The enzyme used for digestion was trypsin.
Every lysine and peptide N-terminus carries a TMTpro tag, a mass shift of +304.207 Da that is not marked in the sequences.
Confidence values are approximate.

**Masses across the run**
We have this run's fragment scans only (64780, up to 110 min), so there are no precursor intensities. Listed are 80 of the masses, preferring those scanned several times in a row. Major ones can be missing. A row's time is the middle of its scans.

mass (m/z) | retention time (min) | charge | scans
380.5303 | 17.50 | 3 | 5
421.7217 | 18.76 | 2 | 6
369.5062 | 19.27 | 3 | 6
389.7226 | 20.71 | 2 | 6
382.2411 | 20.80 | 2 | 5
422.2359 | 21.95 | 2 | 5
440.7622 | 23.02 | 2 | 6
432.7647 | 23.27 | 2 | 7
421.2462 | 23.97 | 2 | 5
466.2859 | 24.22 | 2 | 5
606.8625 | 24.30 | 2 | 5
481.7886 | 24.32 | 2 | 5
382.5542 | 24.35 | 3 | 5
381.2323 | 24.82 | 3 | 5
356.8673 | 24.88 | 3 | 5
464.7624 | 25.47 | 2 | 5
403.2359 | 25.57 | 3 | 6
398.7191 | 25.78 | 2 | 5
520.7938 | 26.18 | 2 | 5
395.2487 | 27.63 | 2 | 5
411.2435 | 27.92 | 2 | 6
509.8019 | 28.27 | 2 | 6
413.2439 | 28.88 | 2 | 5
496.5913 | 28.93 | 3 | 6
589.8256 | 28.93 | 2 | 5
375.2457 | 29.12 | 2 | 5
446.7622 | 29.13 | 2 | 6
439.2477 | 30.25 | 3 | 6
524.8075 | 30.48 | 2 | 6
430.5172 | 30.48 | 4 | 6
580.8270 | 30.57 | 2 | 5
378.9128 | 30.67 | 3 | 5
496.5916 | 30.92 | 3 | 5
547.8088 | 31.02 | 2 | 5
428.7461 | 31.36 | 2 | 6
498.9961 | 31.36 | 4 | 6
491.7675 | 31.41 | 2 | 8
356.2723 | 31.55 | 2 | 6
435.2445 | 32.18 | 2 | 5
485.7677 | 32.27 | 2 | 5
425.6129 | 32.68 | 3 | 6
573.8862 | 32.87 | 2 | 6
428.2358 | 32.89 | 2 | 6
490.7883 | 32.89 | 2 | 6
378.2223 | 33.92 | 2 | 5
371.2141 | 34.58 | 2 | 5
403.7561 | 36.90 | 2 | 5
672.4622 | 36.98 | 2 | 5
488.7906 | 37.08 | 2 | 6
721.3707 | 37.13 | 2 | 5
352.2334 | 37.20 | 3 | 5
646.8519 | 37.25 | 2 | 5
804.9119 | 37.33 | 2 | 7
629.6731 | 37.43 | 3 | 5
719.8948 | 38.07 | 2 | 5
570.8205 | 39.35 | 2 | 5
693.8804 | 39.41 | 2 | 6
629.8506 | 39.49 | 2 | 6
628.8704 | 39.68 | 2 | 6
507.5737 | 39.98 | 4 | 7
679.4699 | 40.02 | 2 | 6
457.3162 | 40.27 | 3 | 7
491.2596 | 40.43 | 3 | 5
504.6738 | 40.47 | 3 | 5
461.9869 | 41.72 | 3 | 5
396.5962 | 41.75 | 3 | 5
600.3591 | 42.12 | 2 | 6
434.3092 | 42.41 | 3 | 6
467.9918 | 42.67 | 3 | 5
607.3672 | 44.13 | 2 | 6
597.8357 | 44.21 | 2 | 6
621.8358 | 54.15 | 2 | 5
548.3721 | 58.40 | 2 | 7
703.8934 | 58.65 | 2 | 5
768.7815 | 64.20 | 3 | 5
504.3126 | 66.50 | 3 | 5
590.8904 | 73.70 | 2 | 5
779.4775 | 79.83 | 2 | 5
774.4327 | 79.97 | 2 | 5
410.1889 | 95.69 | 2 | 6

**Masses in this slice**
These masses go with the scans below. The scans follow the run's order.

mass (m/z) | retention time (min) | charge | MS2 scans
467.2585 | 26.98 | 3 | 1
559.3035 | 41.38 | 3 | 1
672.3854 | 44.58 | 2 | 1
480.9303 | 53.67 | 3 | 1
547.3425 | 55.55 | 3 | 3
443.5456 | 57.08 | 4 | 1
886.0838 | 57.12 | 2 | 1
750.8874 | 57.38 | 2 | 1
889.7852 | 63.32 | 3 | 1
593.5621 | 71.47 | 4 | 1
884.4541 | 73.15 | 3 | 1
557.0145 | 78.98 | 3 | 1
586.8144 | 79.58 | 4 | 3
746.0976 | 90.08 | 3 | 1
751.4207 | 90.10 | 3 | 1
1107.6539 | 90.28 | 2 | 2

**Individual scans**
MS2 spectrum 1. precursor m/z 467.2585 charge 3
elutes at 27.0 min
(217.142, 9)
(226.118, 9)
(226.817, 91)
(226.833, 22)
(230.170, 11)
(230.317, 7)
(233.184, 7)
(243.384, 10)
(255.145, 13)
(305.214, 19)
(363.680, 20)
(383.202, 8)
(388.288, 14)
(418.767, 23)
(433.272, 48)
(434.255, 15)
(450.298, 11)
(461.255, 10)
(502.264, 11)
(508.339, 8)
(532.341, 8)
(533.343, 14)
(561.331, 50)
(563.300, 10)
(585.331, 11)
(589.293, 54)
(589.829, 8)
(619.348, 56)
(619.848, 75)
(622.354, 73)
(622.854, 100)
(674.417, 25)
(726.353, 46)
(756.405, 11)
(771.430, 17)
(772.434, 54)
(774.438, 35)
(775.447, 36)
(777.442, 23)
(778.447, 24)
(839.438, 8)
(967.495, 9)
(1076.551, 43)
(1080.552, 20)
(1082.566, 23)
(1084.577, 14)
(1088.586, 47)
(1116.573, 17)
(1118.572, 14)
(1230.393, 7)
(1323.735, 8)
Peak annotations: 255.145 y2-NH3 | 305.214 cleaved tag | 363.680 y6^2 | 433.272 b1 | 461.255 parent-H2O^3 | 502.264 y4 | 561.331 b2 | 589.293 y5 | 674.417 b3 | 726.353 y6 | 839.438 y7 | 967.495 y8
Putative peptide: QQLHSQ[Deamidated]TPR
Match confidence: highly likely

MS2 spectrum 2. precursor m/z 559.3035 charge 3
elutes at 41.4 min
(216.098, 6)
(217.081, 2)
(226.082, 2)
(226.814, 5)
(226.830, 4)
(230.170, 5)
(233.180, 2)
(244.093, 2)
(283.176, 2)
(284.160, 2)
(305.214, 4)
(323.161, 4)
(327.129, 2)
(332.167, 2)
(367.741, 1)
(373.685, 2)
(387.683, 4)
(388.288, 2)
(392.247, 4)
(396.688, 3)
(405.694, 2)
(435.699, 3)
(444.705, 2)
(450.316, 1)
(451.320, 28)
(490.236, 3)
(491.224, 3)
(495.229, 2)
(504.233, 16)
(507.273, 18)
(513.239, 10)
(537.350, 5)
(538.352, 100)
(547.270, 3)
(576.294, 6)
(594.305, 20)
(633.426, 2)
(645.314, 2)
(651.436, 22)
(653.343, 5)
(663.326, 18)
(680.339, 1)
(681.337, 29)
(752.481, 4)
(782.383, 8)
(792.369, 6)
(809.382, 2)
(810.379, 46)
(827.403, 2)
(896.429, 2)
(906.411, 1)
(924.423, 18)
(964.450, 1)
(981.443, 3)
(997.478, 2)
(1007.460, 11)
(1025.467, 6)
Peak annotations: 216.098 internal NT | 217.081 internal SE | 226.082 internal EN-H2O | 244.093 internal EN | 305.214 cleaved tag | 367.741 y4-H2O^2 | 392.247 b1 | 451.320 y1 | 507.273 b2 | 538.352 y2 | 576.294 b3-H2O | 594.305 b3 | 633.426 y3-H2O | 651.436 y3 | 653.343 a4 | 663.326 b4-H2O | 681.337 b4 | 752.481 y4 | 782.383 a5 | 792.369 b5-H2O | 810.379 b5 | 896.429 a6 | 906.411 b6-H2O | 924.423 b6 | 997.478 a7 | 1007.460 b7-H2O | 1025.467 b7
Putative peptide: SDSSENTLSK
Match confidence: almost certain

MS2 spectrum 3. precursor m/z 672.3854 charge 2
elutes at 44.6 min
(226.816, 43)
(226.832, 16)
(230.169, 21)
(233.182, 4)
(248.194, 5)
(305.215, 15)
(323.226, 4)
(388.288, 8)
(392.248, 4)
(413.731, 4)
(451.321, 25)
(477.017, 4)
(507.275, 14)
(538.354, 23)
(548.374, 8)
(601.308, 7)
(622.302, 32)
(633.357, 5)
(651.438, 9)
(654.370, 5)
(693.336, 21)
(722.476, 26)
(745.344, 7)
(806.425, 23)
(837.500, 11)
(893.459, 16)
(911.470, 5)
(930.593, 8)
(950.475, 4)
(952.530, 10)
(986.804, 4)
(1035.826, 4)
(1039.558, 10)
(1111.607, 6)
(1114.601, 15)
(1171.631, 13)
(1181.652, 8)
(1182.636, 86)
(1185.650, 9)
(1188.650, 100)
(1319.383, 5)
Peak annotations: 305.215 cleaved tag | 392.248 b1 | 451.321 y1 | 507.275 b2 | 538.354 y2 | 622.302 b3 | 651.438 y3 | 693.336 b4 | 722.476 y4 | 806.425 b5 | 837.500 y5 | 893.459 b6 | 952.530 y6
Putative peptide: SDDALSK
Match confidence: almost certain

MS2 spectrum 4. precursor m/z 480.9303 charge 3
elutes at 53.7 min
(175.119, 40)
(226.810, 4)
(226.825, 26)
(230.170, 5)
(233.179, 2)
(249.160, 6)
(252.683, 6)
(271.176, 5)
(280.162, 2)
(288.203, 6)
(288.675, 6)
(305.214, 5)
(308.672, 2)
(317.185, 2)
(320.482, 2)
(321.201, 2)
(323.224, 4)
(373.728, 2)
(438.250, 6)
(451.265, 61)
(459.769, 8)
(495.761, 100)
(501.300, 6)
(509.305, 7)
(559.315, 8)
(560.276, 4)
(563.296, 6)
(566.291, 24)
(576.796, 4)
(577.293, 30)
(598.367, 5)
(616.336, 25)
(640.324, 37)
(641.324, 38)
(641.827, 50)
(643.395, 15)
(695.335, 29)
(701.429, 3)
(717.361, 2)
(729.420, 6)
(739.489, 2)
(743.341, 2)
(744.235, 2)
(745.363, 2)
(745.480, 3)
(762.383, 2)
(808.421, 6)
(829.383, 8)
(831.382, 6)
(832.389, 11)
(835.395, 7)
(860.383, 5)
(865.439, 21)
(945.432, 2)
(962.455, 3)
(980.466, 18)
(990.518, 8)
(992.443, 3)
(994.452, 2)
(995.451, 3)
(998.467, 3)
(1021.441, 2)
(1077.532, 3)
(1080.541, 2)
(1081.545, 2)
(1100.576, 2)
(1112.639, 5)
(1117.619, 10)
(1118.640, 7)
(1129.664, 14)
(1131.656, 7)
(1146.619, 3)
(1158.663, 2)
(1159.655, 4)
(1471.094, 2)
Peak annotations: 175.119 y1 | 271.176 y2-NH3 | 280.162 b2-NH3^2 | 288.203 y2 | 288.675 b2^2 | 305.214 cleaved tag | 308.672 b3-NH3^2 | 317.185 b3^2 | 373.728 b4^2 | 438.250 b5^2 | 451.265 y3 | 495.761 b6^2 | 559.315 b2-NH3 | 566.291 y4 | 577.293 b7^2 | 616.336 b3-NH3 | 695.335 y5 | 729.420 b4-NH3 | 808.421 y6 | 865.439 y7 | 962.455 y8-H2O | 980.466 y8 | 990.518 b6
Putative peptide: RDGLEDYIR
Match confidence: almost certain

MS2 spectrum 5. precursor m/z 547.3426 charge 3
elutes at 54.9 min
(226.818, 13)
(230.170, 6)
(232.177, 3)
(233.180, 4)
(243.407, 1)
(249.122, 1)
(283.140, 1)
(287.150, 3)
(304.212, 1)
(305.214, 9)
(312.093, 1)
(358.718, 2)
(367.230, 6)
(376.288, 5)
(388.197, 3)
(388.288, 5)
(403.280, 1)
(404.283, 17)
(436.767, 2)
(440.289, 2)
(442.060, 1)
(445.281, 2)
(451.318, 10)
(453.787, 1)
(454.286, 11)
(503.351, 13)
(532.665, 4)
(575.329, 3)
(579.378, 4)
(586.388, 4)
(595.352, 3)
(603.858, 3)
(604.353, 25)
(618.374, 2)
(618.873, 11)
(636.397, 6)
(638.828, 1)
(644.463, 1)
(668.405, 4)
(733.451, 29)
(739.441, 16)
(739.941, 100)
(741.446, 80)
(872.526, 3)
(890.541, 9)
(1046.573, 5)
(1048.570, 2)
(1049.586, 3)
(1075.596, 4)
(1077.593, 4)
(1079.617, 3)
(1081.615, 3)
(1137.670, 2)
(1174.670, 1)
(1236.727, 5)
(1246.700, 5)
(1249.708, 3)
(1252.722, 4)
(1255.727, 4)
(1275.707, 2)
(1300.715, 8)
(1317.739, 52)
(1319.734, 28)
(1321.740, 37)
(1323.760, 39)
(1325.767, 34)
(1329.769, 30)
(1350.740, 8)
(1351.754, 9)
Peak annotations: 305.214 cleaved tag | 358.718 y4-NH3^2 | 367.230 y4^2 | 376.288 a1 | 404.283 b1 | 436.767 y5-NH3^2 | 445.281 y5^2 | 451.318 y1 | 454.286 b5^2 | 503.351 b2 | 579.378 y2 | 586.388 b3-H2O | 595.352 b8^2 | 618.873 y8^2 | 636.397 y3 | 733.451 y4 | 872.526 y5-NH3 | 890.541 b5-NH3 | 1137.670 y7 | 1236.727 y8
Putative peptide: VVTFRPGQK
Match confidence: almost certain

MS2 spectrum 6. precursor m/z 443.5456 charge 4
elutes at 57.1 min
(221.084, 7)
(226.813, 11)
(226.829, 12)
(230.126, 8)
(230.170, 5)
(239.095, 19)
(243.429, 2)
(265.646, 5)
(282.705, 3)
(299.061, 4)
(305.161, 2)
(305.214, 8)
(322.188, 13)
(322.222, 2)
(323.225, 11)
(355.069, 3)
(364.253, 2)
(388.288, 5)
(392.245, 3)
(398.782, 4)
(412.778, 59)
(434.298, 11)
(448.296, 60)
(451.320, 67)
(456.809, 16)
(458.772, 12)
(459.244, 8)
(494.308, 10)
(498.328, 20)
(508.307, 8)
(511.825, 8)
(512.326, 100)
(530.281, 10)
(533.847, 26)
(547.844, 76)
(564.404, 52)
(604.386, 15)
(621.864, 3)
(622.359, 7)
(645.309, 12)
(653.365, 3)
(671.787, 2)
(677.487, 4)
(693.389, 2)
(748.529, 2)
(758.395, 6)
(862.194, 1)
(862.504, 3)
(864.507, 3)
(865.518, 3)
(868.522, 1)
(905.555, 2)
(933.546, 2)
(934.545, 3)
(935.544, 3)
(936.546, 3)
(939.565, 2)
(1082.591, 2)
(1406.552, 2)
Peak annotations: 282.705 y2^2 | 305.214 cleaved tag | 364.253 a1 | 392.245 b1 | 412.778 b2^2 | 448.296 b3^2 | 451.320 y1 | 512.326 b4^2 | 547.844 b5^2 | 564.404 y2 | 604.386 b6^2 | 677.487 y3 | 748.529 y4
Putative peptide: SKAQALLK
Match confidence: almost certain

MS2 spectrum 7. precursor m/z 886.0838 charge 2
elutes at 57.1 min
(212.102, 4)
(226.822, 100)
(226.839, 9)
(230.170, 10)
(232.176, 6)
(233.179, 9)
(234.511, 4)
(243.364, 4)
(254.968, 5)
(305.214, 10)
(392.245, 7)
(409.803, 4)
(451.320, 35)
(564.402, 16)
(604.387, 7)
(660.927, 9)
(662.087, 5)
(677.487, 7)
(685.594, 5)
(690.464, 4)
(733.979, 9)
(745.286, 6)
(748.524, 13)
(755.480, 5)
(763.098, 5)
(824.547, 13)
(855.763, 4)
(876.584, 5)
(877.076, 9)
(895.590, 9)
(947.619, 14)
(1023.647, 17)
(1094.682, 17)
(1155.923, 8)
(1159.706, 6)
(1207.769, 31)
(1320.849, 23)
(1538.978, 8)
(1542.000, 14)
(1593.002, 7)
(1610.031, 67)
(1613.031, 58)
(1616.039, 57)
The same neutral mass as scan 6, at another charge and at about the same time. Recurring here: scan 6's b1, b6^2, y1, y2, y3 and y4.
Peak annotations: 305.214 cleaved tag | 392.245 b1 | 451.320 y1 | 564.402 y2 | 604.387 b6^2 | 660.927 b7^2 | 677.487 y3 | 690.464 y7^2 | 748.524 y4 | 824.547 b2 | 876.584 y5 | 877.076 parent-H2O^2 | 895.590 b3 | 947.619 y6 | 1023.647 b4 | 1094.682 b5 | 1207.769 b6 | 1320.849 b7
Putative peptide: SKAQALLK
Match confidence: almost certain

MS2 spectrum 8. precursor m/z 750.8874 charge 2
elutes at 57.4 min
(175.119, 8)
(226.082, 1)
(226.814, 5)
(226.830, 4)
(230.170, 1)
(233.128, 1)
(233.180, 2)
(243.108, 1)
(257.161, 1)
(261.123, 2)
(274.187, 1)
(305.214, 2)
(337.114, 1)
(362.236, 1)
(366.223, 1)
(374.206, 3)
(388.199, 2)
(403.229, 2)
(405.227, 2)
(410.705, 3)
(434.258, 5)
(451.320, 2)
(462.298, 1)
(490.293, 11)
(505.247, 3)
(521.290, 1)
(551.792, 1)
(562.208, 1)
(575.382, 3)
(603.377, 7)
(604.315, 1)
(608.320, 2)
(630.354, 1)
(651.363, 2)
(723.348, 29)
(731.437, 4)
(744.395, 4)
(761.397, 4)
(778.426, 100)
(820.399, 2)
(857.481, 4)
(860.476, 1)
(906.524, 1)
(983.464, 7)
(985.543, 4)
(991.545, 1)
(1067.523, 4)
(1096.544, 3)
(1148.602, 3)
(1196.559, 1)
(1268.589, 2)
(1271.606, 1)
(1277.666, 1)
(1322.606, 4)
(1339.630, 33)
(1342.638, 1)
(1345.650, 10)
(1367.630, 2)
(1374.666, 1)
Peak annotations: 175.119 y1 | 233.128 internal PY-CO | 257.161 y2-NH3 | 261.123 internal PY | 274.187 y2 | 305.214 cleaved tag | 374.206 internal PYI | 388.199 y3-NH3 | 405.227 y3 | 434.258 b1 | 505.247 internal PYIM | 521.290 b2 | 604.315 internal PYIMV | 608.320 b3 | 723.348 b4 | 761.397 y6-NH3 | 778.426 y6 | 820.399 b5 | 983.464 b6 | 1067.523 y9 | 1096.544 b7
Putative peptide: Q[Deamidated]SSDPYIMVR
Match confidence: almost certain

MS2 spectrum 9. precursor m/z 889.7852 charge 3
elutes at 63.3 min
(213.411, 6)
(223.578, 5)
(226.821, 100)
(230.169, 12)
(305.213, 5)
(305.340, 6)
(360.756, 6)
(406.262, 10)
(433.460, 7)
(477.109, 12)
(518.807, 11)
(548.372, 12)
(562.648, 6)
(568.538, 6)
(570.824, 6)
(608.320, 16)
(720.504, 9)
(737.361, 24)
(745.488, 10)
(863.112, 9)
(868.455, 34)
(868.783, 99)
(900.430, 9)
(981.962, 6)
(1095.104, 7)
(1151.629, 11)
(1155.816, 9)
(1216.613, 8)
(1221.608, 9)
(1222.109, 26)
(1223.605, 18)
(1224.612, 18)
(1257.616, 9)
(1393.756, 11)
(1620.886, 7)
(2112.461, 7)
Peak annotations: 305.213 cleaved tag | 360.756 y3^2 | 406.262 b1 | 518.807 y6^2 | 608.320 b3 | 720.504 y3 | 737.361 b4 | 868.455 parent-CH4SO^3 | 868.783 parent-CH4SO^3 isotope | 900.430 b5 | 1151.629 y7 | 1393.756 y9 | 1620.886 y11
Putative peptide: TSDEYM[Oxidation]QVLEDNSDKLR
Match confidence: almost certain

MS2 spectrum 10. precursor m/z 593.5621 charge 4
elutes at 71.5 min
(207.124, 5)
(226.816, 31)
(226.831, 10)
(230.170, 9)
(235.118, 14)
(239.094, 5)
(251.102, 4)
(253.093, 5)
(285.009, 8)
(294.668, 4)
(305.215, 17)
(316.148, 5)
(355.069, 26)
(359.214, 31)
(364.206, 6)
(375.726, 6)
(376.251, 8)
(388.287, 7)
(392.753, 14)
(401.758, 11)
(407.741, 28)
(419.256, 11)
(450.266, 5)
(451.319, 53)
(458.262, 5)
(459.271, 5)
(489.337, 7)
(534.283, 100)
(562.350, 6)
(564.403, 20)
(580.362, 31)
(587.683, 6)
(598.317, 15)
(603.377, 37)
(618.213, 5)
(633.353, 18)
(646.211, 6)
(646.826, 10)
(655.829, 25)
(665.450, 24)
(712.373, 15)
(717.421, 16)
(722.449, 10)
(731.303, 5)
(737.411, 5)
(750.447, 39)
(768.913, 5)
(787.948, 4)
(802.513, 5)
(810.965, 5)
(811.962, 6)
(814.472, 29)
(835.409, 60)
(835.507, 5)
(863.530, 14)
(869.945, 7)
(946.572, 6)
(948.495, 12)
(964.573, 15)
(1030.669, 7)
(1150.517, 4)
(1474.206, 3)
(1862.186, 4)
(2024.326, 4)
Peak annotations: 253.093 internal DH | 305.215 cleaved tag | 316.148 internal SDL | 392.753 y4-H2O^2 | 401.758 y4^2 | 419.256 b1 | 450.266 y5-H2O^2 | 451.319 y1 | 459.271 y5^2 | 534.283 b2 | 564.403 y2 | 598.317 y7^2 | 633.353 b3 | 646.826 y8-H2O^2 | 655.829 y8^2 | 665.450 y3 | 712.373 y9^2 | 768.913 y10^2 | 802.513 y4 | 835.409 b5 | 869.945 y12^2 | 948.495 b6
Putative peptide: NDVSDLIDYDDHTLK
Match confidence: almost certain

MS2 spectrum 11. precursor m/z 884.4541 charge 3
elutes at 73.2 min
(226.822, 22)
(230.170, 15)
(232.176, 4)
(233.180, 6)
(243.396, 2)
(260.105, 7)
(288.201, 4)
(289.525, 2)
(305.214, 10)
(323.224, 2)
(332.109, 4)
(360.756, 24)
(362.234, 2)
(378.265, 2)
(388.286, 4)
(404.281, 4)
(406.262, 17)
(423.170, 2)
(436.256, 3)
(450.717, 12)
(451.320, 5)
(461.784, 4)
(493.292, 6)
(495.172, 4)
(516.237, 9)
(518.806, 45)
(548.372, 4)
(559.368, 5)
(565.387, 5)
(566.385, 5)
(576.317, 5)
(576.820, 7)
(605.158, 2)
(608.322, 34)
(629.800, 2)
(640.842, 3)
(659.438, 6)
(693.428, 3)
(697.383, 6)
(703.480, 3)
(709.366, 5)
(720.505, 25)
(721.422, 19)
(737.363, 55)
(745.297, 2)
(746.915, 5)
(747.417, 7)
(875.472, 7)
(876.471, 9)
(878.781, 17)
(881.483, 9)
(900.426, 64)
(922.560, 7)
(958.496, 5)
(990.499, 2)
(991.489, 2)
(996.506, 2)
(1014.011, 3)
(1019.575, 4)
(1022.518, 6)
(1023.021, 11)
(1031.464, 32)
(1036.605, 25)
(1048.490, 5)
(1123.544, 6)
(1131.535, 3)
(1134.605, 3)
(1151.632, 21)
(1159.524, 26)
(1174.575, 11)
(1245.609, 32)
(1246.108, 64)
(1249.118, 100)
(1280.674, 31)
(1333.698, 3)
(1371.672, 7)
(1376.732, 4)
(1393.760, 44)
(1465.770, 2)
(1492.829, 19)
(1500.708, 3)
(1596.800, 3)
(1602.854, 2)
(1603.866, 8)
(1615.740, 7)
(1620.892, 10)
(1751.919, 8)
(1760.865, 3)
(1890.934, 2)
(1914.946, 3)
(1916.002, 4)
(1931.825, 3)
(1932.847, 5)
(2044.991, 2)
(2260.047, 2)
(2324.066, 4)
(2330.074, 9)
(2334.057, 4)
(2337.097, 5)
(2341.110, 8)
Compared with scan 9, this peptide measures about 15.99 Da lighter. Shared peaks include that scan's b4, b5, y3, y3^2, y6^2, y7, y9 and y11.
Peak annotations: 260.105 internal MQ | 288.201 y2 | 305.214 cleaved tag | 332.109 internal SDE | 360.756 y3^2 | 378.265 a1 | 406.262 b1 | 423.170 internal YMQ | 461.784 y5^2 | 493.292 b2 | 495.172 internal SDEY | 518.806 y6^2 | 576.317 y7^2 | 576.820 y7^2 isotope | 608.322 b3 | 640.842 y8^2 | 697.383 y9^2 | 703.480 y3-NH3 | 709.366 a4 | 720.505 y3 | 737.363 b4 | 746.915 y10^2 | 747.417 y10^2 isotope | 876.471 y12^2 | 878.781 parent-NH3^3 | 900.426 b5 | 922.560 y5 | 1014.011 y14-NH3^2 | 1019.575 y6-NH3 | 1022.518 y14^2 | 1023.021 y14^2 isotope | 1031.464 b6 | 1036.605 y6 | 1123.544 y16^2 | 1131.535 a7 | 1134.605 y7-NH3 | 1151.632 y7 | 1159.524 b7 | 1280.674 y8 | 1371.672 b9 | 1376.732 y9-NH3 | 1393.760 y9 | 1492.829 y10 | 1500.708 b10 | 1603.866 y11-NH3 | 1615.740 b11 | 1620.892 y11 | 1751.919 y12
Putative peptide: TSDEYMQVLEDNSDKLR
Match confidence: almost certain

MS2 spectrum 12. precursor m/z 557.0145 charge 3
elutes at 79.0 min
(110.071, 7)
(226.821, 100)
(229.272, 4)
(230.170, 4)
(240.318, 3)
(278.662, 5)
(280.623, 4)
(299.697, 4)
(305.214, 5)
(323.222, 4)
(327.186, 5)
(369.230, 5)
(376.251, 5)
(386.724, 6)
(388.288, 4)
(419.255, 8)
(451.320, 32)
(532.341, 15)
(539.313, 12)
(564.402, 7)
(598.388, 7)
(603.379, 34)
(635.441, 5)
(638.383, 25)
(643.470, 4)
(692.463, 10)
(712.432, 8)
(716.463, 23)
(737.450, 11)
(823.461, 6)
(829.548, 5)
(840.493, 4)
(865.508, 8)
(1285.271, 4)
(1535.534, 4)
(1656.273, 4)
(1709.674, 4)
Peak annotations: 299.697 y2^2 | 305.214 cleaved tag | 419.255 b1 | 451.320 y1 | 532.341 b2 | 598.388 y2 | 603.379 b3 | 712.432 y3 | 716.463 b4 | 823.461 y4-NH3 | 829.548 b5 | 840.493 y4
Putative peptide: NIAIIQNFK
Match confidence: almost certain

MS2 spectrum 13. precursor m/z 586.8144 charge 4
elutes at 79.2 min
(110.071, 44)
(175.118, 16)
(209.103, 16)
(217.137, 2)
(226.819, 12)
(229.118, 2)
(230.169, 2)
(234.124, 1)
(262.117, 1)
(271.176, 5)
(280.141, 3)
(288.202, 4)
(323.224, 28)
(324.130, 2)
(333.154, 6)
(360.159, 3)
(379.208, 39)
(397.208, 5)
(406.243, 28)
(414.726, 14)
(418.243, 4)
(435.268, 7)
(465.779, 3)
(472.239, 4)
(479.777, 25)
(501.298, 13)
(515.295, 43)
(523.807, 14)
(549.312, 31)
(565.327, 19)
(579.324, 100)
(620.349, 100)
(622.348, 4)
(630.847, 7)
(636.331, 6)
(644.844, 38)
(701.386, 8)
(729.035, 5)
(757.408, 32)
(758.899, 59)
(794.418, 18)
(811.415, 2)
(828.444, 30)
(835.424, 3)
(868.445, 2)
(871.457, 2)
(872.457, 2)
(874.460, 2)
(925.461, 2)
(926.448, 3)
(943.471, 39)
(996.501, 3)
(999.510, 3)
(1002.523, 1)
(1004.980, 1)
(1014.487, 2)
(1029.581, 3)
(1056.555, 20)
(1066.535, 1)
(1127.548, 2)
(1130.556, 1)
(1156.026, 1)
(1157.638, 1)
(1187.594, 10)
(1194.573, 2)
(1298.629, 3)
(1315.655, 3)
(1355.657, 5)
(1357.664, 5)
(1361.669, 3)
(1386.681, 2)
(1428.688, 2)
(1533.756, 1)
Peak annotations: -
Putative peptide: unidentified

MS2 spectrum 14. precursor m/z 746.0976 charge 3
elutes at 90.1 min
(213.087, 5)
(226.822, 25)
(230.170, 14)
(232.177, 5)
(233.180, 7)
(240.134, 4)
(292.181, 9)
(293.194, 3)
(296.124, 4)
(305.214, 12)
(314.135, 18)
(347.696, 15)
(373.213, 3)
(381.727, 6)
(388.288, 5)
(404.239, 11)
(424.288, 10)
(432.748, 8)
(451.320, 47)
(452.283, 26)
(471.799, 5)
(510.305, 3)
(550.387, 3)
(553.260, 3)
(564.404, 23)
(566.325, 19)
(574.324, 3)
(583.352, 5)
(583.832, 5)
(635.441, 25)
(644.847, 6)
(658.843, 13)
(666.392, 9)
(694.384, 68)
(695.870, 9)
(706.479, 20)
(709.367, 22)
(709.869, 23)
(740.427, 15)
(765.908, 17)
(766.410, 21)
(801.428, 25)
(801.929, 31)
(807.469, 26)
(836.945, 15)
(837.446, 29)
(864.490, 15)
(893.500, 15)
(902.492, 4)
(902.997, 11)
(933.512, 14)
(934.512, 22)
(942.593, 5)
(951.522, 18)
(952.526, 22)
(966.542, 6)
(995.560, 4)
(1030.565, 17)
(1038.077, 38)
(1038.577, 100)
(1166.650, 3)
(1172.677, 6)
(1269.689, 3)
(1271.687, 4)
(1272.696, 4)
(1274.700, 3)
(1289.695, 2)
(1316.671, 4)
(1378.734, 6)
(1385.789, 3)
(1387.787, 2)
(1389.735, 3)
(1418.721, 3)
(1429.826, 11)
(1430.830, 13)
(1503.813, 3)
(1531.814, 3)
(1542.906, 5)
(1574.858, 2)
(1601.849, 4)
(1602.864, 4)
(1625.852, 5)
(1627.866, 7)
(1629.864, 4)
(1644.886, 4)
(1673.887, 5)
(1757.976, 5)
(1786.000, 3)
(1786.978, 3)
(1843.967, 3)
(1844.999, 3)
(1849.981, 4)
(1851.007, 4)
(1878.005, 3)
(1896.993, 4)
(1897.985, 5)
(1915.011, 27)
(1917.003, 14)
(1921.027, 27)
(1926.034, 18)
Peak annotations: 305.214 cleaved tag | 424.288 a1 | 451.320 y1 | 452.283 b1 | 564.404 y2 | 566.325 b2 | 635.441 y3 | 666.392 a3 | 694.384 b3 | 706.479 y4 | 740.427 parent-NH3^3 | 807.469 b4 | 864.490 b5 | 933.512 b6-H2O | 951.522 b6 | 952.526 b6 isotope | 1172.677 y8 | 1316.671 b9 | 1429.826 y11 | 1430.830 y11 isotope | 1542.906 y12 | 1601.849 b12 | 1602.864 b12 isotope
Putative peptide: FNQIGSLTETLAAIK with a sodium ion in place of a proton (+21.982 Da) (unlocalised)
Match confidence: highly likely

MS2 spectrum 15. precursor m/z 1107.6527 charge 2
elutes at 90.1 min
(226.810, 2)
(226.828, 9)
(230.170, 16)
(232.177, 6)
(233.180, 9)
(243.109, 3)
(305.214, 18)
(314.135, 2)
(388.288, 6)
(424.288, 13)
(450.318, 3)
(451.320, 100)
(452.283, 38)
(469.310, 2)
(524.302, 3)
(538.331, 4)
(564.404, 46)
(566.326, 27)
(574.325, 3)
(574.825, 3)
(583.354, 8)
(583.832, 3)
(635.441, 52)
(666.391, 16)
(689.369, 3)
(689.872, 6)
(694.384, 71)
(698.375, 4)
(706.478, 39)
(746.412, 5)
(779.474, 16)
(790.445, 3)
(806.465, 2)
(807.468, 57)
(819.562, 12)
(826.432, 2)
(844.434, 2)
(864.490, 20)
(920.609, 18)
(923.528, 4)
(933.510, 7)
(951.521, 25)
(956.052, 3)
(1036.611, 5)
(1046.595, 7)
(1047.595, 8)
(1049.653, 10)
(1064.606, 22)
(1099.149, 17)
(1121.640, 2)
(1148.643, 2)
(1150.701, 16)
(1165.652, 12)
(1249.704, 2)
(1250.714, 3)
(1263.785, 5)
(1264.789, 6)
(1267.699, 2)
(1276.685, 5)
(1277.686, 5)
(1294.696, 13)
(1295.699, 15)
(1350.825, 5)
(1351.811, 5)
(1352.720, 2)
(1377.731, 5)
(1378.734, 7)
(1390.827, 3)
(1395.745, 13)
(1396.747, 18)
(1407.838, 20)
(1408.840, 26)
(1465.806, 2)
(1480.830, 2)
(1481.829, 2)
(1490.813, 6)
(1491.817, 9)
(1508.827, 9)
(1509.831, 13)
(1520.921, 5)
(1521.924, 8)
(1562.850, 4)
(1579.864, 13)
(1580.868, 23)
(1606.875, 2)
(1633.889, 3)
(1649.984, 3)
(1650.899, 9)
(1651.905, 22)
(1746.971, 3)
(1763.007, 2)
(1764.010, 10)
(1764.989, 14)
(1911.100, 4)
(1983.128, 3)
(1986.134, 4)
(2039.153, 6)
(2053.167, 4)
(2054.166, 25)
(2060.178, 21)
Compared with scan 14, the neutral mass is about 21.98 Da lighter. Recurring here: that scan's b3, b4, b5, b6, y1, y2, y3 and y4. Moved by the same mass: scan 14's b9 to 1294.696, b12 to 1579.864, y8 to 1150.701, y11 to 1407.838, y12 to 1520.921.
Peak annotations: 243.109 internal NQ | 305.214 cleaved tag | 424.288 a1 | 451.320 y1 | 452.283 b1 | 538.331 a2 | 564.404 y2 | 566.326 b2 | 635.441 y3 | 666.391 a3 | 694.384 b3 | 706.478 y4 | 779.474 a4 | 790.445 b4-NH3 | 807.468 b4 | 819.562 y5 | 864.490 b5 | 920.609 y6 | 923.528 a6 | 933.510 b6-H2O | 951.521 b6 | 1036.611 a7 | 1046.595 b7-H2O | 1047.595 b7-H2O isotope | 1049.653 y7 | 1064.606 b7 | 1099.149 parent-NH3^2 | 1150.701 y8 | 1165.652 b8 | 1263.785 y9 | 1264.789 y9 isotope | 1276.685 b9-H2O | 1277.686 b9-H2O isotope | 1294.696 b9 | 1295.699 b9 isotope | 1350.825 y10 | 1377.731 b10-H2O | 1378.734 b10-H2O isotope | 1395.745 b10 | 1396.747 b10 isotope | 1407.838 y11 | 1408.840 y11 isotope | 1480.830 a11 | 1481.829 a11 isotope | 1490.813 b11-H2O | 1491.817 b11-H2O isotope | 1508.827 b11 | 1509.831 b11 isotope | 1520.921 y12 | 1521.924 y12 isotope | 1562.850 b12-NH3 | 1579.864 b12 | 1580.868 b12 isotope | 1633.889 b13-NH3 | 1650.899 b13 | 1746.971 b14-NH3
Putative peptide: FNQIGSLTETLAAIK
Match confidence: almost certain

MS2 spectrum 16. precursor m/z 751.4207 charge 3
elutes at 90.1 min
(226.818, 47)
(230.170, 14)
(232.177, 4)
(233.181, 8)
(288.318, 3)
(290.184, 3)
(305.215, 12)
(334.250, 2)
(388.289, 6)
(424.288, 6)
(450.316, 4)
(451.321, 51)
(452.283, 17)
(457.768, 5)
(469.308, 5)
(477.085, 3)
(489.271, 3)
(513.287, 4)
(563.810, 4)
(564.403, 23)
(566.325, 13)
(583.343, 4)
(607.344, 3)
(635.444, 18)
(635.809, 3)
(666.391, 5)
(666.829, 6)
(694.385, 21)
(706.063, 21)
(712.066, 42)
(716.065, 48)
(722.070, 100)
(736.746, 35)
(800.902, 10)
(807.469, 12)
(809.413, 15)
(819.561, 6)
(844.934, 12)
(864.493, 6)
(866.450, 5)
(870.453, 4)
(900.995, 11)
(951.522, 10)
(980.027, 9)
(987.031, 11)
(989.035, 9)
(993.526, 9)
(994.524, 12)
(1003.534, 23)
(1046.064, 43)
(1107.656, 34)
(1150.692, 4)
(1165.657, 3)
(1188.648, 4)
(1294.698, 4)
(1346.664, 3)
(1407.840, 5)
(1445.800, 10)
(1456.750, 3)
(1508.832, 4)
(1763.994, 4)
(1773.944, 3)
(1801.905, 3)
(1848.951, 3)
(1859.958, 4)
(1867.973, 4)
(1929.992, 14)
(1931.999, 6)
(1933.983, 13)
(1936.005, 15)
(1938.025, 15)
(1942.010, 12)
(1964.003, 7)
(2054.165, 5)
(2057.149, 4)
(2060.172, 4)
Compared with scan 15, this peptide measures about 37.95 Da heavier. Shared peaks include scan 15's b4, b5, b6, b8, y1, y2, y3 and y5. Shifted by that mass: scan 15's y8 to 1188.648, y11 to 1445.800.
Peak annotations: 305.215 cleaved tag | 424.288 a1 | 451.321 y1 | 452.283 b1 | 564.403 y2 | 566.325 b2 | 635.444 y3 | 666.391 a3 | 694.385 b3 | 807.469 b4 | 819.561 y5 | 864.493 b5 | 900.995 y14^2 | 951.522 b6 | 1165.657 b8 | 1188.648 y8 | 1445.800 y11
Putative peptide: FNQIGSLTETLAAIK plus a calcium ion in place of two protons (+37.947 Da), site not determined
Match confidence: highly likely

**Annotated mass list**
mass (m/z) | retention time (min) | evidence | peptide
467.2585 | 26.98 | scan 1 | QQLHSQ[Deamidated]TPR
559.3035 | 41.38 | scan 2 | SDSSENTLSK
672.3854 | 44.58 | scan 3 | SDDALSK
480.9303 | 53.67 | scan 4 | RDGLEDYIR
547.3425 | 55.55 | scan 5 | VVTFRPGQK
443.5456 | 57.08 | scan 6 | SKAQALLK
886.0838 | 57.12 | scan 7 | SKAQALLK
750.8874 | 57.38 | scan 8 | Q[Deamidated]SSDPYIMVR
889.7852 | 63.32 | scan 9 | TSDEYM[Oxidation]QVLEDNSDKLR
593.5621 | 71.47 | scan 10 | NDVSDLIDYDDHTLK
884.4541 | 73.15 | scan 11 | TSDEYMQVLEDNSDKLR
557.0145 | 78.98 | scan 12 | NIAIIQNFK
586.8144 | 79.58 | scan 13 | unassigned
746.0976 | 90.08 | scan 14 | FNQIGSLTETLAAIK and a sodium ion in place of a proton (+21.982 Da), position not fixed by the fragments
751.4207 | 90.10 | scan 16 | FNQIGSLTETLAAIK with a calcium ion in place of two protons (+37.947 Da) (unlocalised)
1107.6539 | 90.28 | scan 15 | FNQIGSLTETLAAIK